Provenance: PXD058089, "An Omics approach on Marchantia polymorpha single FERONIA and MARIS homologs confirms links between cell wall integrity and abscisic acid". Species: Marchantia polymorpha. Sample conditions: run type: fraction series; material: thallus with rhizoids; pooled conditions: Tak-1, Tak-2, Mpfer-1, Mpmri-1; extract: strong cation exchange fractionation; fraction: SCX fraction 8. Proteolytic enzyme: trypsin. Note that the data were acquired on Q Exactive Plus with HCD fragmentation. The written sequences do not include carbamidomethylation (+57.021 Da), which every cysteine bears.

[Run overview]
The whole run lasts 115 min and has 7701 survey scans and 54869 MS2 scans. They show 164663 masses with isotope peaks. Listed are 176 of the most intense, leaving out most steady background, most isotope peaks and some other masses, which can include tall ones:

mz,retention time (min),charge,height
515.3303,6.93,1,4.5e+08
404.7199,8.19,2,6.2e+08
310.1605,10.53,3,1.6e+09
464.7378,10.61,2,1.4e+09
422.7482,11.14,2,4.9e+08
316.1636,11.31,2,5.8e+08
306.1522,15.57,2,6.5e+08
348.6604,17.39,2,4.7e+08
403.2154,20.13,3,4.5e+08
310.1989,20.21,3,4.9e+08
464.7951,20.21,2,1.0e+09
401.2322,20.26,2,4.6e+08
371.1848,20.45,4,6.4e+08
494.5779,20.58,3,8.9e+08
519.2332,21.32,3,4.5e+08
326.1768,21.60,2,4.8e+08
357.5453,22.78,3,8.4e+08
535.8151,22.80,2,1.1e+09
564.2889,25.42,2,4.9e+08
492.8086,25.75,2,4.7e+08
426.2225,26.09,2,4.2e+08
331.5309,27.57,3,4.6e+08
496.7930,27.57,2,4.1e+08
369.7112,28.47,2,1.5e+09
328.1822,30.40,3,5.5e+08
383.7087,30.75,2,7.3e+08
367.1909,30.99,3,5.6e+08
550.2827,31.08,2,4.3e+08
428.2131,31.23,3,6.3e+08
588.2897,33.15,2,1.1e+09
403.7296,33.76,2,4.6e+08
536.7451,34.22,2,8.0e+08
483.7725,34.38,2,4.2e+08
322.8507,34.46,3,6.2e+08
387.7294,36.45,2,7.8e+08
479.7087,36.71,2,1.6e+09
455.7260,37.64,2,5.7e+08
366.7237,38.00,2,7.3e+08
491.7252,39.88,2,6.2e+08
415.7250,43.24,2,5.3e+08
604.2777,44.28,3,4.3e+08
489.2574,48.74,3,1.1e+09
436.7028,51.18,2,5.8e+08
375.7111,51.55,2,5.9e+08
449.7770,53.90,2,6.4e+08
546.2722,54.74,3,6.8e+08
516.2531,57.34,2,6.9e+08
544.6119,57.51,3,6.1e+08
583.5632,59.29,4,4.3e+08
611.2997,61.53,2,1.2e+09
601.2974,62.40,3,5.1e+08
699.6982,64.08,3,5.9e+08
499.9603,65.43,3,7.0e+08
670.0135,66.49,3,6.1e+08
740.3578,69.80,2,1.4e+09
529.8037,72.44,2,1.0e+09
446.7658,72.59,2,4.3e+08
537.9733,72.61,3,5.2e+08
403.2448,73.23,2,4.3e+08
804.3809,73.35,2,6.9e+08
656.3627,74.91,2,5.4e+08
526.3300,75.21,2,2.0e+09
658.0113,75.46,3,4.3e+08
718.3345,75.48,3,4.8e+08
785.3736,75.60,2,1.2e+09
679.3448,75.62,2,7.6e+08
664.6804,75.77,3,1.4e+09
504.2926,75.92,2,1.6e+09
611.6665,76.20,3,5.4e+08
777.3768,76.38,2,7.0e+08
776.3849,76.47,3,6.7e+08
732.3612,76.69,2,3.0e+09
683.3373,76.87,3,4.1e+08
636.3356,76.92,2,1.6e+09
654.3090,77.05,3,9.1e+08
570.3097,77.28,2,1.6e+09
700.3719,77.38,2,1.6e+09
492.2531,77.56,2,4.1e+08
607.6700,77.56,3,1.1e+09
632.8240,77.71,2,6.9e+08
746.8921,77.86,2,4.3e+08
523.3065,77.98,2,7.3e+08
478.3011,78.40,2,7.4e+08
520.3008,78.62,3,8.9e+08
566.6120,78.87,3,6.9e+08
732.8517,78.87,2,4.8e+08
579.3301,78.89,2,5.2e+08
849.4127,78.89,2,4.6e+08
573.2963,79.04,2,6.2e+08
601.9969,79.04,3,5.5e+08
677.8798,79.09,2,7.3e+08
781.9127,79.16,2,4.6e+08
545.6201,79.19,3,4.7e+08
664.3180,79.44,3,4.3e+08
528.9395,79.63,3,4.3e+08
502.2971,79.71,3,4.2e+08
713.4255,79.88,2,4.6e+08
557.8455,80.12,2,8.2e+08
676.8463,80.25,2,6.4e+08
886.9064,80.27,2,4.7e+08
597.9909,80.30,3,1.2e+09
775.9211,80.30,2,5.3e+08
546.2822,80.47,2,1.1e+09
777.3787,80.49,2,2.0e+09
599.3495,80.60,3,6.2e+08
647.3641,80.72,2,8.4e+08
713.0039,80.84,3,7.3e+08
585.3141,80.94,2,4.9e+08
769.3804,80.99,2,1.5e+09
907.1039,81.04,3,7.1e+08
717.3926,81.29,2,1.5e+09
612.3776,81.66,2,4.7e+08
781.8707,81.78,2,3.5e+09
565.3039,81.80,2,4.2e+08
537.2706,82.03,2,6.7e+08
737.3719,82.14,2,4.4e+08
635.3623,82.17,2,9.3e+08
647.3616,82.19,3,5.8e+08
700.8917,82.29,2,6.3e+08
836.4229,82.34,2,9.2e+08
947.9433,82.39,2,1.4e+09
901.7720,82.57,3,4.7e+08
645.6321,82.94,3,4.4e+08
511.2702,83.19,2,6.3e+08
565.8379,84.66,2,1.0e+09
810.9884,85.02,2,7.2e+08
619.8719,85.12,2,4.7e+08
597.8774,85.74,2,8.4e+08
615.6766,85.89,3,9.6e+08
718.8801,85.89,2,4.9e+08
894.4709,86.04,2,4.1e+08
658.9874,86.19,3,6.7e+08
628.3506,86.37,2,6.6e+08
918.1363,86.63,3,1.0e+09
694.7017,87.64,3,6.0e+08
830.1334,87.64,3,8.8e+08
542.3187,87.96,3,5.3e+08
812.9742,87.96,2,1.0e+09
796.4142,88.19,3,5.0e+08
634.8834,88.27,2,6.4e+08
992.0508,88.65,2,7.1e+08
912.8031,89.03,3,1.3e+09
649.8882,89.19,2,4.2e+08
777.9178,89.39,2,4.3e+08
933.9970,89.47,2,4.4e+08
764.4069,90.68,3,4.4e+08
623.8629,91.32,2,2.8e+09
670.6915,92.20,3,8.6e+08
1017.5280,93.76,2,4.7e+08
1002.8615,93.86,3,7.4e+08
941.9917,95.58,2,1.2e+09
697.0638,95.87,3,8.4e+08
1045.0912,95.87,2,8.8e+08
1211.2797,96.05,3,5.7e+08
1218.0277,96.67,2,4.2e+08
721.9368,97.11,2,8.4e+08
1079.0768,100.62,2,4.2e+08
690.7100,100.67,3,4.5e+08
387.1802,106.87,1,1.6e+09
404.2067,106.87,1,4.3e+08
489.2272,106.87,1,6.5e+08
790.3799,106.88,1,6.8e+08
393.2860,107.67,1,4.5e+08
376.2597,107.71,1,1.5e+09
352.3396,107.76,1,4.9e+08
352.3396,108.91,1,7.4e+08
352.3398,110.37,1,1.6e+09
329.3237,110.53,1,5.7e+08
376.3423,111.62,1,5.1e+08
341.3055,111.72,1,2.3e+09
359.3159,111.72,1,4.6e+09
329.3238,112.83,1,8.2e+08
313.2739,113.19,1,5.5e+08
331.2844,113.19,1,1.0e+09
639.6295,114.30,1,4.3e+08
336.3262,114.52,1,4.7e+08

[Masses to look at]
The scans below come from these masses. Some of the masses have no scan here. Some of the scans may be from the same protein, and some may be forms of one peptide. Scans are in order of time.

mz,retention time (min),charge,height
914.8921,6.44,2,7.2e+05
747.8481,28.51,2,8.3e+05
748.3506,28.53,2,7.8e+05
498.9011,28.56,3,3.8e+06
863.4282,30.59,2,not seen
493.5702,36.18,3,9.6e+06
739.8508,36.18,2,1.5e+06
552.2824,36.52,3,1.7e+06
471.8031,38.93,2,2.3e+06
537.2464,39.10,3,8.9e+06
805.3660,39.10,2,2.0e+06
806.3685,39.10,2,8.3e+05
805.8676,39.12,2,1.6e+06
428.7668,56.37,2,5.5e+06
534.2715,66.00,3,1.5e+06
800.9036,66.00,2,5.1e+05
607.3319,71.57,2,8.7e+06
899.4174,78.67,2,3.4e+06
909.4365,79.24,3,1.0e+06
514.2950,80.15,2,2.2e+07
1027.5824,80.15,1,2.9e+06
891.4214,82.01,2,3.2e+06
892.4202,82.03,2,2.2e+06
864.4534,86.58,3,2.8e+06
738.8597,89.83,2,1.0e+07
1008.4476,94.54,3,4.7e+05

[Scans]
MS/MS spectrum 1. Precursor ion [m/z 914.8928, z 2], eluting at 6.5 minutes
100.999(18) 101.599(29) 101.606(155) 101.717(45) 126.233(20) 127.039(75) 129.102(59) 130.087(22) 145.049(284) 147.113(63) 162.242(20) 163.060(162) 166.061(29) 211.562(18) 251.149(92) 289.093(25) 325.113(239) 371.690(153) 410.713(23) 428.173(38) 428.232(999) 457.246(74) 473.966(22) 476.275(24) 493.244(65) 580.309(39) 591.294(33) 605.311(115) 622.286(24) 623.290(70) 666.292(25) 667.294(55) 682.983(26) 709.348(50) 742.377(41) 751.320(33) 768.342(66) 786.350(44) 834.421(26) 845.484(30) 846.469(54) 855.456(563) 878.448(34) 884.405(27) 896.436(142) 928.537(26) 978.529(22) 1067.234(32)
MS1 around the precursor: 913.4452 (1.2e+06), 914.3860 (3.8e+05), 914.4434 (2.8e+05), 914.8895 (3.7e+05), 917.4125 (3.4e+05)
Candidate: unidentified

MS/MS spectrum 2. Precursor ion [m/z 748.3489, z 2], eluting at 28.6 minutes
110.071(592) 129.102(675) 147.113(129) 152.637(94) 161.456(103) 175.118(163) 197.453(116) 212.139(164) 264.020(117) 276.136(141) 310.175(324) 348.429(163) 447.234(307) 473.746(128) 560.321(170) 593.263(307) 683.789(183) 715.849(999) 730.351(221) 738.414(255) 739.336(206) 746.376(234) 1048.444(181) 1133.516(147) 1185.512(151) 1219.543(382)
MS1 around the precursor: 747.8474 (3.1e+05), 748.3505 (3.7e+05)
Candidate: KM(+15.99)SGDDVGELHYK picked at isotope +1
How sure: confident
Alternative assignments: none in contention
Protein: Proteasome subunit beta (AXG93_4542s1530, A0A176W2G2)
Peak assignments:
147.113	y1
310.175	y2
447.234	y3
560.321	y4
746.376	y6
1219.543	y11
683.789	y12^2+
276.136	b2
1048.444	b10
1185.512	b11
593.263	b11^2+
129.102	y1-H2O
212.139	b2-CH4SO
715.849	prec-CH4SO^2+
739.336	prec-NH3^2+
110.071	H immonium

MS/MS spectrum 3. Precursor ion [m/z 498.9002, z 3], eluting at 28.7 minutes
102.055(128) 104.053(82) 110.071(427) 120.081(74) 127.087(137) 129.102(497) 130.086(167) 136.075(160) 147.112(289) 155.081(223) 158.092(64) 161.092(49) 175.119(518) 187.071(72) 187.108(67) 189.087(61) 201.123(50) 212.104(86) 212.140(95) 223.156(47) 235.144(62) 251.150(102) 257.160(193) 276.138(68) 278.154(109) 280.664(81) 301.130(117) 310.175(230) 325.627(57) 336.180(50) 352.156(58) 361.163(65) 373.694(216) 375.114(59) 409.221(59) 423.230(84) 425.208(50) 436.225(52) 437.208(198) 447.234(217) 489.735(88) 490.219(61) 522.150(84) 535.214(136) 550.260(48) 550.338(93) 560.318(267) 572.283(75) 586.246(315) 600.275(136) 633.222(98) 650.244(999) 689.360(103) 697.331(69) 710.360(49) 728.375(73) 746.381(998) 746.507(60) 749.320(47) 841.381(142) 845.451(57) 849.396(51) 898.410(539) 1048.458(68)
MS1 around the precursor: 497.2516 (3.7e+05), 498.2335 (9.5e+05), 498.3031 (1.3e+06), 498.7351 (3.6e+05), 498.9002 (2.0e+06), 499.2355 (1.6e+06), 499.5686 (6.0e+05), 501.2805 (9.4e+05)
Candidate: KM(+15.99)SGDDVGELHYK
How sure: confident
Alternative assignments: none in contention
Protein: Proteasome subunit beta (AXG93_4542s1530, A0A176W2G2)
Peak assignments:
147.112	y1
310.175	y2
447.234	y3
560.318	y4
280.664	y4^2+
689.360	y5
746.381	y6
373.694	y6^2+
845.451	y7
423.230	y7^2+
276.138	b2
535.214	b5
650.244	b6
325.627	b6^2+
1048.458	b10
129.102	y1-H2O
130.086	y1-NH3
336.180	y5-H2O^2+
728.375	y6-H2O
212.140	b2-CH4SO
586.246	b6-CH4SO
633.222	b6-NH3
187.071	int(GE)
223.156	int(LH-CO)
251.150	int(LH)
301.130	int(HY)
375.114	int(SGDD)
102.055	E immonium
104.053	M immonium
110.071	H immonium
136.075	Y immonium

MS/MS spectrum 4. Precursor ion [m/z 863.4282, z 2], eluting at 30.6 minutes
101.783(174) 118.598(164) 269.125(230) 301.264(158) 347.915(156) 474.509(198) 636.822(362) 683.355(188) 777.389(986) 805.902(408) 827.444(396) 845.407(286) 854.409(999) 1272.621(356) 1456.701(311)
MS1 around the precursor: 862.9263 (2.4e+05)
Candidate: unidentified

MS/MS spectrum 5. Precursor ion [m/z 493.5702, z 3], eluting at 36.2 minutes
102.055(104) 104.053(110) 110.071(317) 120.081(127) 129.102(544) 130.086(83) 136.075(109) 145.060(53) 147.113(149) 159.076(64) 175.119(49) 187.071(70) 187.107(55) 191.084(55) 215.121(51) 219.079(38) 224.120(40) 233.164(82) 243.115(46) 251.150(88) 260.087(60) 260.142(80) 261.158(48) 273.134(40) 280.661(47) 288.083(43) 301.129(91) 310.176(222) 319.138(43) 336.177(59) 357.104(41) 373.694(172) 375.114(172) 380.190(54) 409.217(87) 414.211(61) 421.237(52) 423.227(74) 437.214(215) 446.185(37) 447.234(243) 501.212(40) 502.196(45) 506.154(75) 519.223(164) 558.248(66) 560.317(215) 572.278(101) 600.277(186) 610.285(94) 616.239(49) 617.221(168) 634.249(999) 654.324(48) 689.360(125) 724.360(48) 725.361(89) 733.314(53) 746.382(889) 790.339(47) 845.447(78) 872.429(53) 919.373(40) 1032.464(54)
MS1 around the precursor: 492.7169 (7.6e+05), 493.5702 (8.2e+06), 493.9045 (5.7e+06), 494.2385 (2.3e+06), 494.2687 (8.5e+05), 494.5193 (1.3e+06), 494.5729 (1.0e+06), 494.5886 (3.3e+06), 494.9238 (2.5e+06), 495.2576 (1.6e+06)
Compared with scan 3, the neutral mass is about 15.99 Da lighter. Recurring here: that scan's y3, y4, y4^2+, y5, y6, y6^2+, y7 and y7^2+. Shifted by that mass: that scan's b2 to 260.142, b5 to 519.223, b6 to 634.249, b10 to 1032.464.
Candidate: KMSGDDVGELHYK
How sure: confident
Alternative assignments: none in contention
Protein: Proteasome subunit beta (AXG93_4542s1530, A0A176W2G2)
Peak assignments:
147.113	y1
310.176	y2
447.234	y3
224.120	y3^2+
560.317	y4
280.661	y4^2+
689.360	y5
746.382	y6
373.694	y6^2+
845.447	y7
423.227	y7^2+
610.285	y11^2+
260.142	b2
519.223	b5
634.249	b6
733.314	b7
790.339	b8
919.373	b9
1032.464	b10
129.102	y1-H2O
130.086	y1-NH3
336.177	y5-H2O^2+
558.248	y10-NH3^2+
243.115	b2-NH3
501.212	b5-H2O
502.196	b5-NH3
616.239	b6-H2O
617.221	b6-NH3
145.060	int(SG)
159.076	int(GE-CO)
187.071	int(GE)
191.084	int(MS-CO)
219.079	int(MS)
251.150	int(LH)
260.087	int(SGD)
273.134	int(HY-CO)
288.083	int(GDD)
301.129	int(HY)
375.114	int(SGDD)
380.190	int(ELH)
414.211	int(LHY)
437.214	int(GELH)
102.055	E immonium
104.053	M immonium
110.071	H immonium
136.075	Y immonium

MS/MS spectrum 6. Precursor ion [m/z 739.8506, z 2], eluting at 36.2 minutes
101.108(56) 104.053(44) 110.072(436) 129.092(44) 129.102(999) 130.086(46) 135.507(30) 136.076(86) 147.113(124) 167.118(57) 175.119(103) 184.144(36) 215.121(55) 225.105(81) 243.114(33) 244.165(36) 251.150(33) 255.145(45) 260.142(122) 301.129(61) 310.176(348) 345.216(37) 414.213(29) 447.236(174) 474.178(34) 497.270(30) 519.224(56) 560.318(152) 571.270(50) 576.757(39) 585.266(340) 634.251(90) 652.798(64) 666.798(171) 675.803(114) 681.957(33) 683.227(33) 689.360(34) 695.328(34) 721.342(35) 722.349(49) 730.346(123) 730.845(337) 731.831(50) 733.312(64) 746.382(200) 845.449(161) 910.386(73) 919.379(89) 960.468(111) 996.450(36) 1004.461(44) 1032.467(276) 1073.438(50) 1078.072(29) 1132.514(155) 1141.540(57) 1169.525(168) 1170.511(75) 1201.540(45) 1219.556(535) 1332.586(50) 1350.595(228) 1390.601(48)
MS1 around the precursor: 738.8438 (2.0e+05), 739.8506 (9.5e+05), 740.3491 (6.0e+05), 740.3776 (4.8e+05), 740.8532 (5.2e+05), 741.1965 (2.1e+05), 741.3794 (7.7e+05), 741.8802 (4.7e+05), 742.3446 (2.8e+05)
The same neutral mass as scan 5, in a different charge state and at about the same time. Shared peaks include scan 5's b10, y1, y2, y3, y4, y5, y6 and y7.
Candidate: KMSGDDVGELHYK
How sure: confident
Alternative assignments: none in contention
Protein: Proteasome subunit beta (AXG93_4542s1530, A0A176W2G2)
Peak assignments:
147.113	y1
310.176	y2
447.236	y3
560.318	y4
689.360	y5
746.382	y6
845.449	y7
960.468	y8
1132.514	y10
1219.556	y11
1350.595	y12
675.803	y12^2+
260.142	b2
519.224	b5
634.251	b6
733.312	b7
919.379	b9
1032.467	b10
1169.525	b11
585.266	b11^2+
1332.586	b12
666.798	b12^2+
129.102	y1-H2O
130.086	y1-NH3
1201.540	y11-H2O
243.114	b2-NH3
576.757	b11-NH3^2+
101.108	a1
730.845	prec-H2O^2+
251.150	int(LH)
301.129	int(HY)
414.213	int(LHY)
104.053	M immonium
110.072	H immonium
136.076	Y immonium

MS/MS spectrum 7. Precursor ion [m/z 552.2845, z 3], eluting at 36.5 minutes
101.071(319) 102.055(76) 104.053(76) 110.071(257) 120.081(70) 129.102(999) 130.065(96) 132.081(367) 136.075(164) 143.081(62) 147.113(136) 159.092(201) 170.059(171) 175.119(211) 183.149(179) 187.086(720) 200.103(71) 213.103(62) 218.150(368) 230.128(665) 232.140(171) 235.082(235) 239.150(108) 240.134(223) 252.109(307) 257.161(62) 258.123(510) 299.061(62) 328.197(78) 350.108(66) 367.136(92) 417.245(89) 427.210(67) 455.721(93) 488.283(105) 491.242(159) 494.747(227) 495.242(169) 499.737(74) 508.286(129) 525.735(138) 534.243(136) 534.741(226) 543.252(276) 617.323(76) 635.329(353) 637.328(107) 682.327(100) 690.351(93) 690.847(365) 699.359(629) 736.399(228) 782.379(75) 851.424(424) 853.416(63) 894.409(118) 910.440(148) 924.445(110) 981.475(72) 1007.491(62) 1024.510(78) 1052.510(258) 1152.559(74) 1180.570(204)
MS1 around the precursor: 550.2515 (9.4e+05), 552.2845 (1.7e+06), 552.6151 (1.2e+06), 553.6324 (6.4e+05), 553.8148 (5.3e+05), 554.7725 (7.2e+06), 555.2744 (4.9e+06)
Candidate: unknown

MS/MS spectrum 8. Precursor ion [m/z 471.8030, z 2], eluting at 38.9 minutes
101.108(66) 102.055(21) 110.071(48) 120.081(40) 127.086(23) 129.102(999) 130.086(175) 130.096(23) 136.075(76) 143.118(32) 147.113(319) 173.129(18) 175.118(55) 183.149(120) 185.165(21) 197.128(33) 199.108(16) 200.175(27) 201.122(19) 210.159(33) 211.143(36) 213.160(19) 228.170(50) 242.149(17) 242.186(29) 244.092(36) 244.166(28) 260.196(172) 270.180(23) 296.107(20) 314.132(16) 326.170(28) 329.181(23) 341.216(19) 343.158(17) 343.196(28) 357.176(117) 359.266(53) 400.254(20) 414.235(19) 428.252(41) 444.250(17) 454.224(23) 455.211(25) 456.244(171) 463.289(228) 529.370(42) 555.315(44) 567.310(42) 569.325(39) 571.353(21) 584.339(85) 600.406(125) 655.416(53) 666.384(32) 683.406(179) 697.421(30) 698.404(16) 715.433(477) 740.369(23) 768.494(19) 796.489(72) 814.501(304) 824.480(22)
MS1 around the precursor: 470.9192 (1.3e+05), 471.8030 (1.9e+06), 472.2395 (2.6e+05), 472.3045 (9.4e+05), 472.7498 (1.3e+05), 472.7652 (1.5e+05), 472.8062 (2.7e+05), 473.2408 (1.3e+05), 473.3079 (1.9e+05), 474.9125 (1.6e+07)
Candidate: KVDAGLVIK
How sure: confident
Alternative assignments: none in contention
Protein: Glycosyl transferase family 3 domain-containing protein (AXG93_4773s1320, A0A176WJE7)
Peak assignments:
147.113	y1
260.196	y2
359.266	y3
529.370	y5
600.406	y6
715.433	y7
814.501	y8
228.170	b2
343.196	b3
414.235	b4
584.339	b6
683.406	b7
796.489	b8
129.102	y1-H2O
130.086	y1-NH3
242.186	y2-H2O
697.421	y7-H2O
698.404	y7-NH3
210.159	b2-H2O
211.143	b2-NH3
326.170	b3-NH3
199.108	b4-NH3^2+
454.224	b5-NH3
567.310	b6-NH3
666.384	b7-NH3
101.108	a1
200.175	a2
655.416	a7
768.494	a8
463.289	prec-NH3^2+
185.165	int(LV-CO)
213.160	int(LV)
242.149	int(AGL)
244.092	int(DAG)
270.180	int(GLV)
341.216	int(AGLV)
343.158	int(VDAG)
357.176	int(DAGL)

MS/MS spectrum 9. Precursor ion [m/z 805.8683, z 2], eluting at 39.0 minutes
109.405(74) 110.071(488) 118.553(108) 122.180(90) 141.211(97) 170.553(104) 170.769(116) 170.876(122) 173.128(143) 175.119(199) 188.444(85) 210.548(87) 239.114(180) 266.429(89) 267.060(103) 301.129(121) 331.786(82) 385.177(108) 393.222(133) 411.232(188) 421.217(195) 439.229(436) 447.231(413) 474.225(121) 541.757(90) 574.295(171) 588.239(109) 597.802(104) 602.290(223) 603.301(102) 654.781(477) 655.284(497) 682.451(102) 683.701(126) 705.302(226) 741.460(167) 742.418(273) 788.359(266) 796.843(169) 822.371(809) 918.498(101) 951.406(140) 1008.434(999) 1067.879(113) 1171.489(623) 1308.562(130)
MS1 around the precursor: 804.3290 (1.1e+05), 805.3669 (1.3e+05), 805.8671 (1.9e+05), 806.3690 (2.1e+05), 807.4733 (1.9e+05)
Candidate: SLTHYGEPYDGNTR picked at isotope +1
How sure: confident
Alternative assignments: none in contention
Protein: Glycosyl transferase family 3 domain-containing protein (AXG93_4773s1320, A0A176WJE7)
Peak assignments:
175.119	y1
447.231	y4
822.371	y7
951.406	y8
1008.434	y9
1171.489	y10
1308.562	y11
654.781	y11^2+
705.302	y12^2+
439.229	b4
602.290	b5
788.359	b7
421.217	b4-H2O
173.128	a2
411.232	a4
574.295	a5
796.843	prec-NH3^2+
239.114	int(TH)
301.129	int(HY)
110.071	H immonium
655.284	y11^2+ isotope

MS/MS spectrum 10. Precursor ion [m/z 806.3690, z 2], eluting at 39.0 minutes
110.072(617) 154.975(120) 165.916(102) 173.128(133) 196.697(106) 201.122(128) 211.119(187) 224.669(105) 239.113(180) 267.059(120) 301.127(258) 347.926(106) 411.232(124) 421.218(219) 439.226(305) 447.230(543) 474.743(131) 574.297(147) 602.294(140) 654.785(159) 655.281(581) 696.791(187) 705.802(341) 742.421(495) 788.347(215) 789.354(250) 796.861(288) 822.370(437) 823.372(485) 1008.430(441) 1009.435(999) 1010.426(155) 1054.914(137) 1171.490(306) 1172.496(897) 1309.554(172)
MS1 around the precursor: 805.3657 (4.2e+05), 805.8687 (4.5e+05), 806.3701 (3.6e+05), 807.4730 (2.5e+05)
Candidate: SLTHYGEPYDGNTR picked at isotope +2
How sure: fairly confident
Alternative assignments: none in contention
Protein: Glycosyl transferase family 3 domain-containing protein (AXG93_4773s1320, A0A176WJE7)
Peak assignments:
447.230	y4
822.370	y7
1008.430	y9
1171.490	y10
654.785	y11^2+
201.122	b2
439.226	b4
602.294	b5
788.347	b7
696.791	y12-NH3^2+
421.218	b4-H2O
173.128	a2
411.232	a4
574.297	a5
796.861	prec-NH3^2+
110.072	H immonium
655.281	y11^2+ isotope
789.354	b7 isotope
823.372	y7 isotope
1009.435	y9 isotope
1172.496	y10 isotope

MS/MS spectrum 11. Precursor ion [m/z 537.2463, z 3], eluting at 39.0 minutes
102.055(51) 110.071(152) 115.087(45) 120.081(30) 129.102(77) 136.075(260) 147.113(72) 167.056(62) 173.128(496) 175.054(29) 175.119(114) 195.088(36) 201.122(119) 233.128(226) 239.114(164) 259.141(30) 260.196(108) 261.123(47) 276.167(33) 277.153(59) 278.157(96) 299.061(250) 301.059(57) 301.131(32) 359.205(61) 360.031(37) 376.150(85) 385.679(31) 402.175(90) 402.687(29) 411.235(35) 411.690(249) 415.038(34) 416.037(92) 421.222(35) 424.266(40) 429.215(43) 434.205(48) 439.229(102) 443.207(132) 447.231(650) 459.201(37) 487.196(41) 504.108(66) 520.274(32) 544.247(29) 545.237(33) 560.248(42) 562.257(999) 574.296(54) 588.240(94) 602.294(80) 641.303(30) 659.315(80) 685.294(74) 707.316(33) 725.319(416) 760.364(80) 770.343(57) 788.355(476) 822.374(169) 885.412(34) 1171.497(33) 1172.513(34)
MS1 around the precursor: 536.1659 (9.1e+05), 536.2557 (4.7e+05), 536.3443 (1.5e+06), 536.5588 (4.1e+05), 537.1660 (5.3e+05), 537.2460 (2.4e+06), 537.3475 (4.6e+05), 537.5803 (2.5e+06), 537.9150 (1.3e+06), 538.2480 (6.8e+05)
Candidate: SLTHYGEPYDGNTR
How sure: confident
Alternative assignments: none in contention
Protein: Glycosyl transferase family 3 domain-containing protein (AXG93_4773s1320, A0A176WJE7)
Peak assignments:
175.119	y1
276.167	y2
447.231	y4
562.257	y5
725.319	y6
822.374	y7
411.690	y7^2+
1171.497	y10
201.122	b2
439.229	b4
602.294	b5
659.315	b6
788.355	b7
885.412	b8
443.207	b8^2+
259.141	y2-NH3
429.215	y4-H2O
544.247	y5-H2O
545.237	y5-NH3
707.316	y6-H2O
402.687	y7-H2O^2+
421.222	b4-H2O
641.303	b6-H2O
770.343	b7-H2O
385.679	b7-H2O^2+
434.205	b8-H2O^2+
173.128	a2
411.235	a4
574.296	a5
760.364	a7
233.128	int(PY-CO)
239.114	int(TH)
261.123	int(PY)
301.131	int(HY)
376.150	int(PYD)
402.175	int(THY)
459.201	int(THYG)
487.196	int(HYGE)
102.055	E immonium
110.071	H immonium
136.075	Y immonium

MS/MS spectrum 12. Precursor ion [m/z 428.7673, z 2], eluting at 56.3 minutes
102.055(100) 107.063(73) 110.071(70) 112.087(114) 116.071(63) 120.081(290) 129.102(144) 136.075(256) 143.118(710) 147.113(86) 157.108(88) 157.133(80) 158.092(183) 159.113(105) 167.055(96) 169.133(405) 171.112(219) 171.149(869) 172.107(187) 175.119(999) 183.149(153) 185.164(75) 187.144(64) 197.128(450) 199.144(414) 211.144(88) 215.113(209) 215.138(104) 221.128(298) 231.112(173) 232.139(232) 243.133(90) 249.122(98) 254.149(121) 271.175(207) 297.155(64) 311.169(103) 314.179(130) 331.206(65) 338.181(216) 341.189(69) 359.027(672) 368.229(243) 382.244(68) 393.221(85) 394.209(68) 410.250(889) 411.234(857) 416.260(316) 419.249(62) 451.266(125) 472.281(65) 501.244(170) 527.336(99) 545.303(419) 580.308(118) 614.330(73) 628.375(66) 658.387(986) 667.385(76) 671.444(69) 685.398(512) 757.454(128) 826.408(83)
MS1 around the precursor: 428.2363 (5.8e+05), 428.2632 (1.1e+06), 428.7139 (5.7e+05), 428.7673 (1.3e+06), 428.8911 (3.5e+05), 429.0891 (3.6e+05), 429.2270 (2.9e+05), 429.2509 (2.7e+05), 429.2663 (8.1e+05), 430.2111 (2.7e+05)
Candidate: VVLEALGR
How sure: confident
Alternative assignments: none in contention
Protein: Glycosyl transferase family 3 domain-containing protein (AXG93_4773s1320, A0A176WJE7)
Peak assignments:
175.119	y1
232.139	y2
416.260	y4
545.303	y5
658.387	y6
757.454	y7
199.144	b2
157.108	y1-H2O
158.092	y1-NH3
215.113	y2-NH3
171.149	a2
102.055	E immonium
112.087	R-NH3 immonium

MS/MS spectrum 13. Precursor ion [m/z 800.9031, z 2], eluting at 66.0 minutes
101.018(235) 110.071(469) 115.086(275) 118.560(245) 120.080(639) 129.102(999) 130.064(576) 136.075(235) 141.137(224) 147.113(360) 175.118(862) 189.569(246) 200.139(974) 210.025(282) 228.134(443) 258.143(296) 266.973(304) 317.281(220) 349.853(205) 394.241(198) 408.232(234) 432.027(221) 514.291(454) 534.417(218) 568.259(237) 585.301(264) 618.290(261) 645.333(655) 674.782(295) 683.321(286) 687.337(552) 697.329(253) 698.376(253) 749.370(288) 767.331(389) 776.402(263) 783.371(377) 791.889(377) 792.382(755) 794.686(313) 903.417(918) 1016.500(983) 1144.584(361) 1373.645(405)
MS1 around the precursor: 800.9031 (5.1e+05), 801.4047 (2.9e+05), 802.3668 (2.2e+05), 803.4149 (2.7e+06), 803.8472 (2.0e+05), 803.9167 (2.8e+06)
Candidate: NINDKLEEMPLER
How sure: confident
Alternative assignments: none in contention
Protein: Uncharacterized protein (AXG93_1774s1500, A0A176W1V1)
Peak assignments:
175.118	y1
514.291	y4
645.333	y5
903.417	y7
1016.500	y8
1144.584	y9
1373.645	y11
687.337	y11^2+
228.134	b2
585.301	b5
698.376	b6
568.259	b5-NH3
200.139	a2
791.889	prec-H2O^2+
792.382	prec-NH3^2+

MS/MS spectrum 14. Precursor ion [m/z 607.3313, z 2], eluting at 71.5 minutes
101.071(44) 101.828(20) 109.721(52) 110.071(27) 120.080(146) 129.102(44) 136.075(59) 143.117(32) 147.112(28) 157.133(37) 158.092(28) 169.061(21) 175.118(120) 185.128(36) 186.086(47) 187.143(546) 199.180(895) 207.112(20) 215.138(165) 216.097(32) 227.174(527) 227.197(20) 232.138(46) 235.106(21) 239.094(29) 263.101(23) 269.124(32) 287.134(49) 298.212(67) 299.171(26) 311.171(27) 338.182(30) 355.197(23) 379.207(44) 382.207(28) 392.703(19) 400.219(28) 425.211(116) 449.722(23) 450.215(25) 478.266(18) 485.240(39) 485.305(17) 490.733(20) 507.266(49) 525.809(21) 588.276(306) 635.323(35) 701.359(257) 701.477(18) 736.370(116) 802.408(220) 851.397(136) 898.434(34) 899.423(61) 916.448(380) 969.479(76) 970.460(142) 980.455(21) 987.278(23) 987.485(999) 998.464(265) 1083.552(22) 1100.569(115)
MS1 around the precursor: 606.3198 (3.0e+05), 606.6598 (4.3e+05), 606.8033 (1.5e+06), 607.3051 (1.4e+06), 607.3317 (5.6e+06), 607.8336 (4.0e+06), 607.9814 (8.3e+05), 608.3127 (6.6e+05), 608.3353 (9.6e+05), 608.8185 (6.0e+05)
Candidate: LLANTLYSYR
How sure: confident
Alternative assignments: none in contention
Protein: Proteasome subunit beta (AXG93_4542s1530, A0A176W2G2)
Peak assignments:
175.118	y1
338.182	y2
425.211	y3
588.276	y4
701.359	y5
802.408	y6
916.448	y7
987.485	y8
1100.569	y9
227.174	b2
298.212	b3
158.092	y1-NH3
392.703	y6-H2O^2+
898.434	y7-H2O
899.423	y7-NH3
449.722	y7-H2O^2+
450.215	y7-NH3^2+
969.479	y8-H2O
970.460	y8-NH3
485.240	y8-H2O^2+
1083.552	y9-NH3
199.180	a2
157.133	int(LA-CO)
185.128	int(LA)
186.086	int(AN)
187.143	int(TL-CO)
215.138	int(TL)
216.097	int(NT)
269.124	int(ANT-H2O)
287.134	int(ANT)
299.171	int(LAN)
400.219	int(LANT)
136.075	Y immonium

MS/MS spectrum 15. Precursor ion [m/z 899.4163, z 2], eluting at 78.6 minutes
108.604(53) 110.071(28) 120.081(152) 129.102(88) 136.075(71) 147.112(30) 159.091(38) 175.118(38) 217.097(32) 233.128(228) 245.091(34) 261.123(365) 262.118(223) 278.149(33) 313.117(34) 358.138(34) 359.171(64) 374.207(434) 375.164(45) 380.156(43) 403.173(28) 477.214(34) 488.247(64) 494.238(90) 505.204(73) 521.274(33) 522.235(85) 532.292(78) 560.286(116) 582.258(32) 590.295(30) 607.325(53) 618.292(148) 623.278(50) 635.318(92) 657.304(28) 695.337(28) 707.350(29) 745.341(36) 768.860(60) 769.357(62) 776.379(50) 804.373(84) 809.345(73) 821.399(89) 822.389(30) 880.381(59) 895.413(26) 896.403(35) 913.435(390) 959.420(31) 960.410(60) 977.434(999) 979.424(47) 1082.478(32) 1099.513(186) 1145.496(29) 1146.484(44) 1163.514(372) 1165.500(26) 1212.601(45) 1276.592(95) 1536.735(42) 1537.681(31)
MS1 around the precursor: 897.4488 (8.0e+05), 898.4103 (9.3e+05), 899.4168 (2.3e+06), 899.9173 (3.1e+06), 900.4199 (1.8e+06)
Candidate: FNPYLWPAGENM(+15.99)TNK
How sure: confident
Alternative assignments: none in contention
Protein: Amidohydrolase-related domain-containing protein (AXG93_2587s1050, A0A176WQJ3)
Peak assignments:
147.112	y1
623.278	y5
809.345	y7
880.381	y8
977.434	y9
1163.514	y10
582.258	y10^2+
1276.592	y11
768.860	y13^2+
262.118	b2
359.171	b3
522.235	b4
635.318	b5
821.399	b6
1537.681	b13
129.102	y1-H2O
745.341	y7-CH4SO
913.435	y9-CH4SO
959.420	y9-H2O
960.410	y9-NH3
1099.513	y10-CH4SO
1145.496	y10-H2O
1146.484	y10-NH3
1212.601	y11-CH4SO
245.091	b2-NH3
505.204	b4-NH3
618.292	b5-NH3
804.373	b6-NH3
494.238	a4
607.325	a5
233.128	int(PY-CO)
261.123	int(PY)
374.207	int(PYL)
375.164	int(NPY)
488.247	int(NPYL)
560.286	int(PYLW)
120.081	F immonium
136.075	Y immonium
159.091	W immonium
769.357	y13^2+ isotope

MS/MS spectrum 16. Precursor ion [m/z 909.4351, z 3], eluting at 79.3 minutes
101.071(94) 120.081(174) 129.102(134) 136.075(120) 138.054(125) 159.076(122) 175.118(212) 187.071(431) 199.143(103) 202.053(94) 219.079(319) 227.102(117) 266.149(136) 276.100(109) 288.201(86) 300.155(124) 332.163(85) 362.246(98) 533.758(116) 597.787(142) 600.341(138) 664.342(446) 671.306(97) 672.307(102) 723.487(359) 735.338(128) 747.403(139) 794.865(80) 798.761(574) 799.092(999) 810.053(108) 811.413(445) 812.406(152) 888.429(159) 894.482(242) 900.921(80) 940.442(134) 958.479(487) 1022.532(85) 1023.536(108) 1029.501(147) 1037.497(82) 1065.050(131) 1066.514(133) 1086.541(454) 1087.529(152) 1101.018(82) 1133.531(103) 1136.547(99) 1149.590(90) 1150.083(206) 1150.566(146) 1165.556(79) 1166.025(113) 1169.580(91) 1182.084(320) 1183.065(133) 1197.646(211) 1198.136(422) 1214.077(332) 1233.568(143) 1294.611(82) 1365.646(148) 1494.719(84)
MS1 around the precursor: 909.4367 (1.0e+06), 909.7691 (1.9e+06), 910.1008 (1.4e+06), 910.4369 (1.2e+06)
Candidate: GELPEEERPVSAAQM(+15.99)GAFFGAM(+15.99)TLR
How sure: confident
Alternative assignments: none in contention
Protein: Glycosyl transferase family 3 domain-containing protein (AXG93_4773s1320, A0A176WJE7)
Peak assignments:
175.118	y1
288.201	y2
664.342	y6
811.413	y7
958.479	y8
1029.501	y9
1086.541	y10
1233.568	y11
1101.018	y20^2+
1165.556	y21^2+
1214.077	y22^2+
187.071	b2
300.155	b3
940.442	b8
1037.497	b9
1136.547	b10
1294.611	b12
1365.646	b13
600.341	y6-CH4SO
894.482	y8-CH4SO
1022.532	y10-CH4SO
1169.580	y11-CH4SO
672.307	y12-H2O^2+
159.076	a2
276.100	int(M(+15.99)GA)
101.071	Q immonium
120.081	F immonium
1023.536	y10-CH4SO isotope

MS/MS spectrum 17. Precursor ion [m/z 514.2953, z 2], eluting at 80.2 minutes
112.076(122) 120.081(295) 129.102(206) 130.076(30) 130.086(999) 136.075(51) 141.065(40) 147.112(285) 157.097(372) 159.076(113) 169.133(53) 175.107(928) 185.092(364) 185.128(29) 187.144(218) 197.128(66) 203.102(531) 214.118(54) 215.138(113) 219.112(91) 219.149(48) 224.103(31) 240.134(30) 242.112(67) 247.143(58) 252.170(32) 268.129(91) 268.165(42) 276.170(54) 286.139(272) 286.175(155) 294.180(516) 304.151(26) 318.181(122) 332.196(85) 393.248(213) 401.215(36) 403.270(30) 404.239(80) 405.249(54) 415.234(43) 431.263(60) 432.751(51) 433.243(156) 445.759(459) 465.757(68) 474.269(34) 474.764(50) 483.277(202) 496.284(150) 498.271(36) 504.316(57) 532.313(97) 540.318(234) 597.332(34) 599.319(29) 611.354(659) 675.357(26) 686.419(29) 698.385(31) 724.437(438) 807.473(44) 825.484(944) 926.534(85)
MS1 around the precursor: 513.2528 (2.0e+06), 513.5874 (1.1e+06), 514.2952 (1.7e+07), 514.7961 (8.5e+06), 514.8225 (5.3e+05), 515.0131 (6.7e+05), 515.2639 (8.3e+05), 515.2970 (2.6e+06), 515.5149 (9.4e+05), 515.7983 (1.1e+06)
Candidate: TTTLAFVFK
How sure: confident
Alternative assignments: none in contention
Protein: Proteasome subunit beta (AXG93_4542s1530, A0A176W2G2)
Peak assignments:
147.112	y1
294.180	y2
393.248	y3
540.318	y4
611.354	y5
724.437	y6
825.484	y7
926.534	y8
203.102	b2
304.151	b3
129.102	y1-H2O
130.086	y1-NH3
276.170	y2-H2O
807.473	y7-H2O
404.239	y7-H2O^2+
185.092	b2-H2O
286.139	b3-H2O
175.107	a2
185.128	int(LA)
187.144	int(TL-CO)
197.128	int(TL-H2O)
215.138	int(TL)
219.112	int(AF)
219.149	int(FV-CO)
247.143	int(FV)
268.165	int(TLA-H2O)
286.175	int(TLA)
318.181	int(AFV)
332.196	int(LAF)
431.263	int(LAFV)
433.243	int(TLAF)
120.081	F immonium

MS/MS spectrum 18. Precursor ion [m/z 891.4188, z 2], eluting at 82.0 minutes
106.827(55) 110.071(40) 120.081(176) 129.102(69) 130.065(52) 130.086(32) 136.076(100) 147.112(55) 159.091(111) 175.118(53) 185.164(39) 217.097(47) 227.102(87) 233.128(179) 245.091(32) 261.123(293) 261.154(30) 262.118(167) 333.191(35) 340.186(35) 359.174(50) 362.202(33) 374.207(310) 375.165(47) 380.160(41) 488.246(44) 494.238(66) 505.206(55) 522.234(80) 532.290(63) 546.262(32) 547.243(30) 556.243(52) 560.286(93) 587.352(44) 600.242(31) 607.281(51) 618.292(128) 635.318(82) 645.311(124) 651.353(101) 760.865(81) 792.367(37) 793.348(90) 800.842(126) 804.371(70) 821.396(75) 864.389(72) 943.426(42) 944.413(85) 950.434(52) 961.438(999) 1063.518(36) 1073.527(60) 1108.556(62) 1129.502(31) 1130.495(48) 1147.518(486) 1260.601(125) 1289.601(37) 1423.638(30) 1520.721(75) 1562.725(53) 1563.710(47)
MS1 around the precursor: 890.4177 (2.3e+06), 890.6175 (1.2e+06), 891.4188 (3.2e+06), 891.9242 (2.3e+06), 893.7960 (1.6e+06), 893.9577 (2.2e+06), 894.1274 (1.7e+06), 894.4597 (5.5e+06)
Compared with scan 15, the neutral mass is about 15.99 Da lighter. Shared peaks include scan 15's b2, b3, b4, b5, b6 and y1. Shifted by that mass: that scan's y5 to 607.281, y7 to 793.348, y8 to 864.389, y9 to 961.438, y10 to 1147.518.
Candidate: FNPYLWPAGENMTNK
How sure: confident
Alternative assignments: none in contention
Protein: Amidohydrolase-related domain-containing protein (AXG93_2587s1050, A0A176WQJ3)
Peak assignments:
147.112	y1
261.154	y2
362.202	y3
607.281	y5
793.348	y7
864.389	y8
961.438	y9
1147.518	y10
1260.601	y11
1520.721	y13
760.865	y13^2+
262.118	b2
359.174	b3
522.234	b4
635.318	b5
821.396	b6
1289.601	b11
129.102	y1-H2O
130.086	y1-NH3
943.426	y9-H2O
944.413	y9-NH3
1129.502	y10-H2O
1130.495	y10-NH3
245.091	b2-NH3
505.206	b4-NH3
618.292	b5-NH3
804.371	b6-NH3
494.238	a4
233.128	int(PY-CO)
261.123	int(PY)
374.207	int(PYL)
375.165	int(NPY)
488.246	int(NPYL)
560.286	int(PYLW)
600.242	int(PAGENM)
120.081	F immonium
136.076	Y immonium
159.091	W immonium

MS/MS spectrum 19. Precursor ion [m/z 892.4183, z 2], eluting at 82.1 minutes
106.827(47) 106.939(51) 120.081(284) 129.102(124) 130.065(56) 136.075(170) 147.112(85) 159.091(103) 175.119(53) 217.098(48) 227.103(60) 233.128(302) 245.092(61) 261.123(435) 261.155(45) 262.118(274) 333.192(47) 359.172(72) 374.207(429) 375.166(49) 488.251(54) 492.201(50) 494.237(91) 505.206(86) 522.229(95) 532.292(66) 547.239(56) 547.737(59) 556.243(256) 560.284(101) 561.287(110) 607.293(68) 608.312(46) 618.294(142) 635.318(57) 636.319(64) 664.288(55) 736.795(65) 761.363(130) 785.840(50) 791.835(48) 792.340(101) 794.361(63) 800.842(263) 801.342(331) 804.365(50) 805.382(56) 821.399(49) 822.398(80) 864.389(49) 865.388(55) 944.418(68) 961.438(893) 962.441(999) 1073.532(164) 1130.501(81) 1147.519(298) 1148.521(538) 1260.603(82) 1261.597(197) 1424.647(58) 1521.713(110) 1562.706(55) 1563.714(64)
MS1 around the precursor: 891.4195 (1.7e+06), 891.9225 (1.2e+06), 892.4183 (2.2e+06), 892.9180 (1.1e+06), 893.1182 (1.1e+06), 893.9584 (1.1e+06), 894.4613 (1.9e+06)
Candidate: FNPYLWPAGENMTNK picked at isotope +2
How sure: fairly confident
Alternative assignments: none in contention
Protein: Amidohydrolase-related domain-containing protein (AXG93_2587s1050, A0A176WQJ3)
Peak assignments:
147.112	y1
261.155	y2
607.293	y5
864.389	y8
961.438	y9
1147.519	y10
1260.603	y11
262.118	b2
359.172	b3
522.229	b4
635.318	b5
821.399	b6
129.102	y1-H2O
944.418	y9-NH3
1130.501	y10-NH3
245.092	b2-NH3
505.206	b4-NH3
618.294	b5-NH3
804.365	b6-NH3
494.237	a4
374.207	int(PYL)
375.166	int(NPY)
488.251	int(NPYL)
560.284	int(PYLW)
120.081	F immonium
136.075	Y immonium
159.091	W immonium
561.287	int(PYLW) isotope
636.319	b5 isotope
822.398	b6 isotope
865.388	y8 isotope
962.441	y9 isotope
1148.521	y10 isotope
1261.597	y11 isotope

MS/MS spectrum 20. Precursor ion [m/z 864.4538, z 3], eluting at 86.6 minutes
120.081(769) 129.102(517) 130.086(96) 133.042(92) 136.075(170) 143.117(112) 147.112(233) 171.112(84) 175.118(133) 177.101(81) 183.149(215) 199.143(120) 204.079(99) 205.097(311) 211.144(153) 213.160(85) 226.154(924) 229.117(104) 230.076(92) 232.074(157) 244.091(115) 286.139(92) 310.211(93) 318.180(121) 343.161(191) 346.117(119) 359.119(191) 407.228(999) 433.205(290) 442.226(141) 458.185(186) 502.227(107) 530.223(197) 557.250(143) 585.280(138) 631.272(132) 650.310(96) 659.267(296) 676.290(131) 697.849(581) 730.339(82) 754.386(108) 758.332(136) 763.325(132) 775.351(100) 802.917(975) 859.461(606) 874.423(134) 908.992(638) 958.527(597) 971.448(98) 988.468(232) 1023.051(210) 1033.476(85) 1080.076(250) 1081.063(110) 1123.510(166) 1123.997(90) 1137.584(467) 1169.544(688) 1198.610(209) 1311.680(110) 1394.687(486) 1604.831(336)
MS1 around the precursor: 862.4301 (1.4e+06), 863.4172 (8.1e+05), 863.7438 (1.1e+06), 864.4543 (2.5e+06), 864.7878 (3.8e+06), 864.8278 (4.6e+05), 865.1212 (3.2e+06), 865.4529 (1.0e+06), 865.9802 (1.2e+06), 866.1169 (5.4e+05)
Candidate: FGIDNEVVLPLPKPTGYTGADPYK
How sure: confident
Alternative assignments: none in contention
Protein: Uncharacterized protein (Mp_7g10600, A0AAF6BY54)
Peak assignments:
147.112	y1
407.228	y3
650.310	y6
971.448	y9
1169.544	y11
585.280	y11^2+
1394.687	y13
697.849	y13^2+
754.386	y14^2+
1604.831	y15
802.917	y15^2+
859.461	y16^2+
908.992	y17^2+
958.527	y18^2+
1023.051	y19^2+
1080.076	y20^2+
1137.584	y21^2+
205.097	b2
318.180	b3
433.205	b4
676.290	b6
775.351	b7
874.423	b8
129.102	y1-H2O
130.086	y1-NH3
530.223	b5-NH3
659.267	b6-NH3
758.332	b7-NH3
177.101	a2
143.117	int(GI-CO)
171.112	int(GI)
183.149	int(LP-CO)
199.143	int(VV)
211.144	int(LP)
213.160	int(VL)
226.154	int(PK)
229.117	int(ID)
230.076	int(DN)
244.091	int(NE)
286.139	int(GID)
310.211	int(VLP)
343.161	int(IDN)
359.119	int(DNE)
442.226	int(NEVV)
458.185	int(DNEV)
120.081	F immonium
136.075	Y immonium

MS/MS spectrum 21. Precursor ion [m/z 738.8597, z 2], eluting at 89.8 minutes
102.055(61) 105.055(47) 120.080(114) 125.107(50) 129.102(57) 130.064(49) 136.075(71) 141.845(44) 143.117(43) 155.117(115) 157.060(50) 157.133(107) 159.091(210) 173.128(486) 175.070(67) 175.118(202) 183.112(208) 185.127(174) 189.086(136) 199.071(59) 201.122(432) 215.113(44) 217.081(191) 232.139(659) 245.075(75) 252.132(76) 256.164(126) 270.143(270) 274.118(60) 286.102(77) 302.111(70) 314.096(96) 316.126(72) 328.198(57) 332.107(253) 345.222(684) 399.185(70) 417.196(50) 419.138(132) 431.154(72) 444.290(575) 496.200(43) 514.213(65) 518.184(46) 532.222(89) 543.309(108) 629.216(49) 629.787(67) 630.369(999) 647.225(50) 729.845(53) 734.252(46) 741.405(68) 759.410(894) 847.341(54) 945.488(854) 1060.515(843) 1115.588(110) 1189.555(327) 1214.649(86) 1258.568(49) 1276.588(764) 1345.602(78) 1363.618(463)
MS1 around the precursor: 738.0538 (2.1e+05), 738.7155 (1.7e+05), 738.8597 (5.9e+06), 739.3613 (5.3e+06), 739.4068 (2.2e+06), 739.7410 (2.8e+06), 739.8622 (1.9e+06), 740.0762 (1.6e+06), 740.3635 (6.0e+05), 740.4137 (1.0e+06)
Candidate: LSSEDWEWVLGR
How sure: confident
Alternative assignments: none in contention
Protein: Amidohydrolase-related domain-containing protein (AXG93_2587s1050, A0A176WQJ3)
Peak assignments:
175.118	y1
232.139	y2
345.222	y3
444.290	y4
630.369	y5
759.410	y6
945.488	y7
1060.515	y8
1189.555	y9
1276.588	y10
1363.618	y11
201.122	b2
417.196	b4
532.222	b5
847.341	b7
215.113	y2-NH3
328.198	y3-NH3
741.405	y6-H2O
1258.568	y10-H2O
629.787	y10-H2O^2+
1345.602	y11-H2O
183.112	b2-H2O
270.143	b3-H2O
399.185	b4-H2O
514.213	b5-H2O
173.128	a2
729.845	prec-H2O^2+
157.060	int(SS-H2O)
175.070	int(SS)
189.086	int(SE-CO)
199.071	int(SE-H2O)
217.081	int(SE)
245.075	int(ED)
274.118	int(DW-CO)
302.111	int(DW)
314.096	int(SED-H2O)
316.126	int(WE)
332.107	int(SED)
419.138	int(SSED)
431.154	int(EDW)
518.184	int(SEDW)
102.055	E immonium
159.091	W immonium
Probably mixed in: IAALYDELLVSDELKPLGEK (3+, m/z 739.41): b2 185.127, b3 256.164, y5 543.309, y10 1115.588, y11 1214.649

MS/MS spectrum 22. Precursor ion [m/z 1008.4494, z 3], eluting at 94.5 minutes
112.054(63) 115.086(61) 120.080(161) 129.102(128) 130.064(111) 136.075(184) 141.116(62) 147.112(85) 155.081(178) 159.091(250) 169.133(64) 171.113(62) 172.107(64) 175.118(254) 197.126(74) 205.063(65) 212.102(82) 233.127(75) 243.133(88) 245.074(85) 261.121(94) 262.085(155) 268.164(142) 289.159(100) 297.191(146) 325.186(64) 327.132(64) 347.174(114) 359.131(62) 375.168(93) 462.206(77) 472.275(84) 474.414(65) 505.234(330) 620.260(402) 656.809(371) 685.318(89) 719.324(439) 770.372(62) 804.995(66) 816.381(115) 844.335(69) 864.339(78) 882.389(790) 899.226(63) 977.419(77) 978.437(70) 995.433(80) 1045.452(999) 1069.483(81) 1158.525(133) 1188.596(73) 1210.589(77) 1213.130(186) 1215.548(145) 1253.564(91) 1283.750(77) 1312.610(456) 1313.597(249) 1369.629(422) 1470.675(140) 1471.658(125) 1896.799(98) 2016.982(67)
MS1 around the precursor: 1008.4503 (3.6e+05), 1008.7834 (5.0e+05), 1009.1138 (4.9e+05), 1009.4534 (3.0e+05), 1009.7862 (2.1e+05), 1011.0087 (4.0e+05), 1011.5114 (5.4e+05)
Candidate: GM(+15.99)GLSMGTMIAGWDETGPGLYYVDSEGGR
How sure: confident
Alternative assignments: none in contention
Protein: Proteasome subunit beta (AXG93_4542s1530, A0A176W2G2)
Peak assignments:
175.118	y1
289.159	y3
505.234	y5
620.260	y6
719.324	y7
882.389	y8
1045.452	y9
1158.525	y10
1215.548	y11
1312.610	y12
656.809	y12^2+
1369.629	y13
685.318	y13^2+
1470.675	y14
205.063	b2
262.085	b3
375.168	b4
995.433	b10
864.339	b9-H2O
977.419	b10-H2O
347.174	a4
155.081	int(GP)
171.113	int(GL)
212.102	int(GPG)
245.074	int(DE)
268.164	int(PGL)
325.186	int(GPGL)
327.132	int(YY)
359.131	int(GWD)
136.075	Y immonium
159.091	W immonium

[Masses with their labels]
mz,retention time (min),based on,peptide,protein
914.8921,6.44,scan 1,no label,-
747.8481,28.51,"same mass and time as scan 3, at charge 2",KM(+15.99)SGDDVGELHYK,Proteasome subunit beta (A0A176W2G2)
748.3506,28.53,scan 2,KM(+15.99)SGDDVGELHYK picked at isotope +1,Proteasome subunit beta (A0A176W2G2)
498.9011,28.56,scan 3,KM(+15.99)SGDDVGELHYK,Proteasome subunit beta (A0A176W2G2)
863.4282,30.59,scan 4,no label,-
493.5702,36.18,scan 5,KMSGDDVGELHYK,Proteasome subunit beta (A0A176W2G2)
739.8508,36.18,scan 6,KMSGDDVGELHYK,Proteasome subunit beta (A0A176W2G2)
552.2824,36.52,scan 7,no label,-
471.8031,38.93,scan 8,KVDAGLVIK,Glycosyl transferase family 3 domain-containing protein (A0A176WJE7)
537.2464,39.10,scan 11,SLTHYGEPYDGNTR,Glycosyl transferase family 3 domain-containing protein (A0A176WJE7)
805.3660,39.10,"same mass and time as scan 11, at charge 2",SLTHYGEPYDGNTR,Glycosyl transferase family 3 domain-containing protein (A0A176WJE7)
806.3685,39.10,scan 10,SLTHYGEPYDGNTR picked at isotope +2,Glycosyl transferase family 3 domain-containing protein (A0A176WJE7)
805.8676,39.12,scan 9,SLTHYGEPYDGNTR picked at isotope +1,Glycosyl transferase family 3 domain-containing protein (A0A176WJE7)
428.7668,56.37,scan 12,VVLEALGR,Glycosyl transferase family 3 domain-containing protein (A0A176WJE7)
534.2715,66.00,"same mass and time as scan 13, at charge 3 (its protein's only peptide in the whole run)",NINDKLEEMPLER,Uncharacterized protein (A0A176W1V1) (rests on one peptide)
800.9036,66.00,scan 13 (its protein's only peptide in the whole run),NINDKLEEMPLER,Uncharacterized protein (A0A176W1V1) (rests on one peptide)
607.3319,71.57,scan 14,LLANTLYSYR,Proteasome subunit beta (A0A176W2G2)
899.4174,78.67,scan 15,FNPYLWPAGENM(+15.99)TNK,Amidohydrolase-related domain-containing protein (A0A176WQJ3)
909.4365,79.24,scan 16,GELPEEERPVSAAQM(+15.99)GAFFGAM(+15.99)TLR,Glycosyl transferase family 3 domain-containing protein (A0A176WJE7)
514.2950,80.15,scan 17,TTTLAFVFK,Proteasome subunit beta (A0A176W2G2)
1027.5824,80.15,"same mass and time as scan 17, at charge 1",TTTLAFVFK,Proteasome subunit beta (A0A176W2G2)
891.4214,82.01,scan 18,FNPYLWPAGENMTNK,Amidohydrolase-related domain-containing protein (A0A176WQJ3)
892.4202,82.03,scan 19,FNPYLWPAGENMTNK picked at isotope +2,Amidohydrolase-related domain-containing protein (A0A176WQJ3)
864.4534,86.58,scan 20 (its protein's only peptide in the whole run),FGIDNEVVLPLPKPTGYTGADPYK,Uncharacterized protein (A0AAF6BY54) (rests on one peptide)
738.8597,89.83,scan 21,LSSEDWEWVLGR,Amidohydrolase-related domain-containing protein (A0A176WQJ3)
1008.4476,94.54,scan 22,GM(+15.99)GLSMGTMIAGWDETGPGLYYVDSEGGR,Proteasome subunit beta (A0A176W2G2)

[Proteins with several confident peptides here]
- Scans 2, 3, 5, 6, 14, 17 and 22: 4 peptides of Proteasome subunit beta (AXG93_4542s1530, A0A176W2G2). These scans cover residues 60-68, 141-179 and 245-257 of its 279 residues.
- Scans 8, 9, 10, 11, 12 and 16: 4 peptides of Glycosyl transferase family 3 domain-containing protein (AXG93_4773s1320, A0A176WJE7). These scans cover residues 119-126, 155-179, 324-337 and 468-476 of its 621 residues.
- Scans 15, 18, 19 and 21: 2 peptides of Amidohydrolase-related domain-containing protein (AXG93_2587s1050, A0A176WQJ3). These scans cover residues 300-314 and 457-468 of its 485 residues.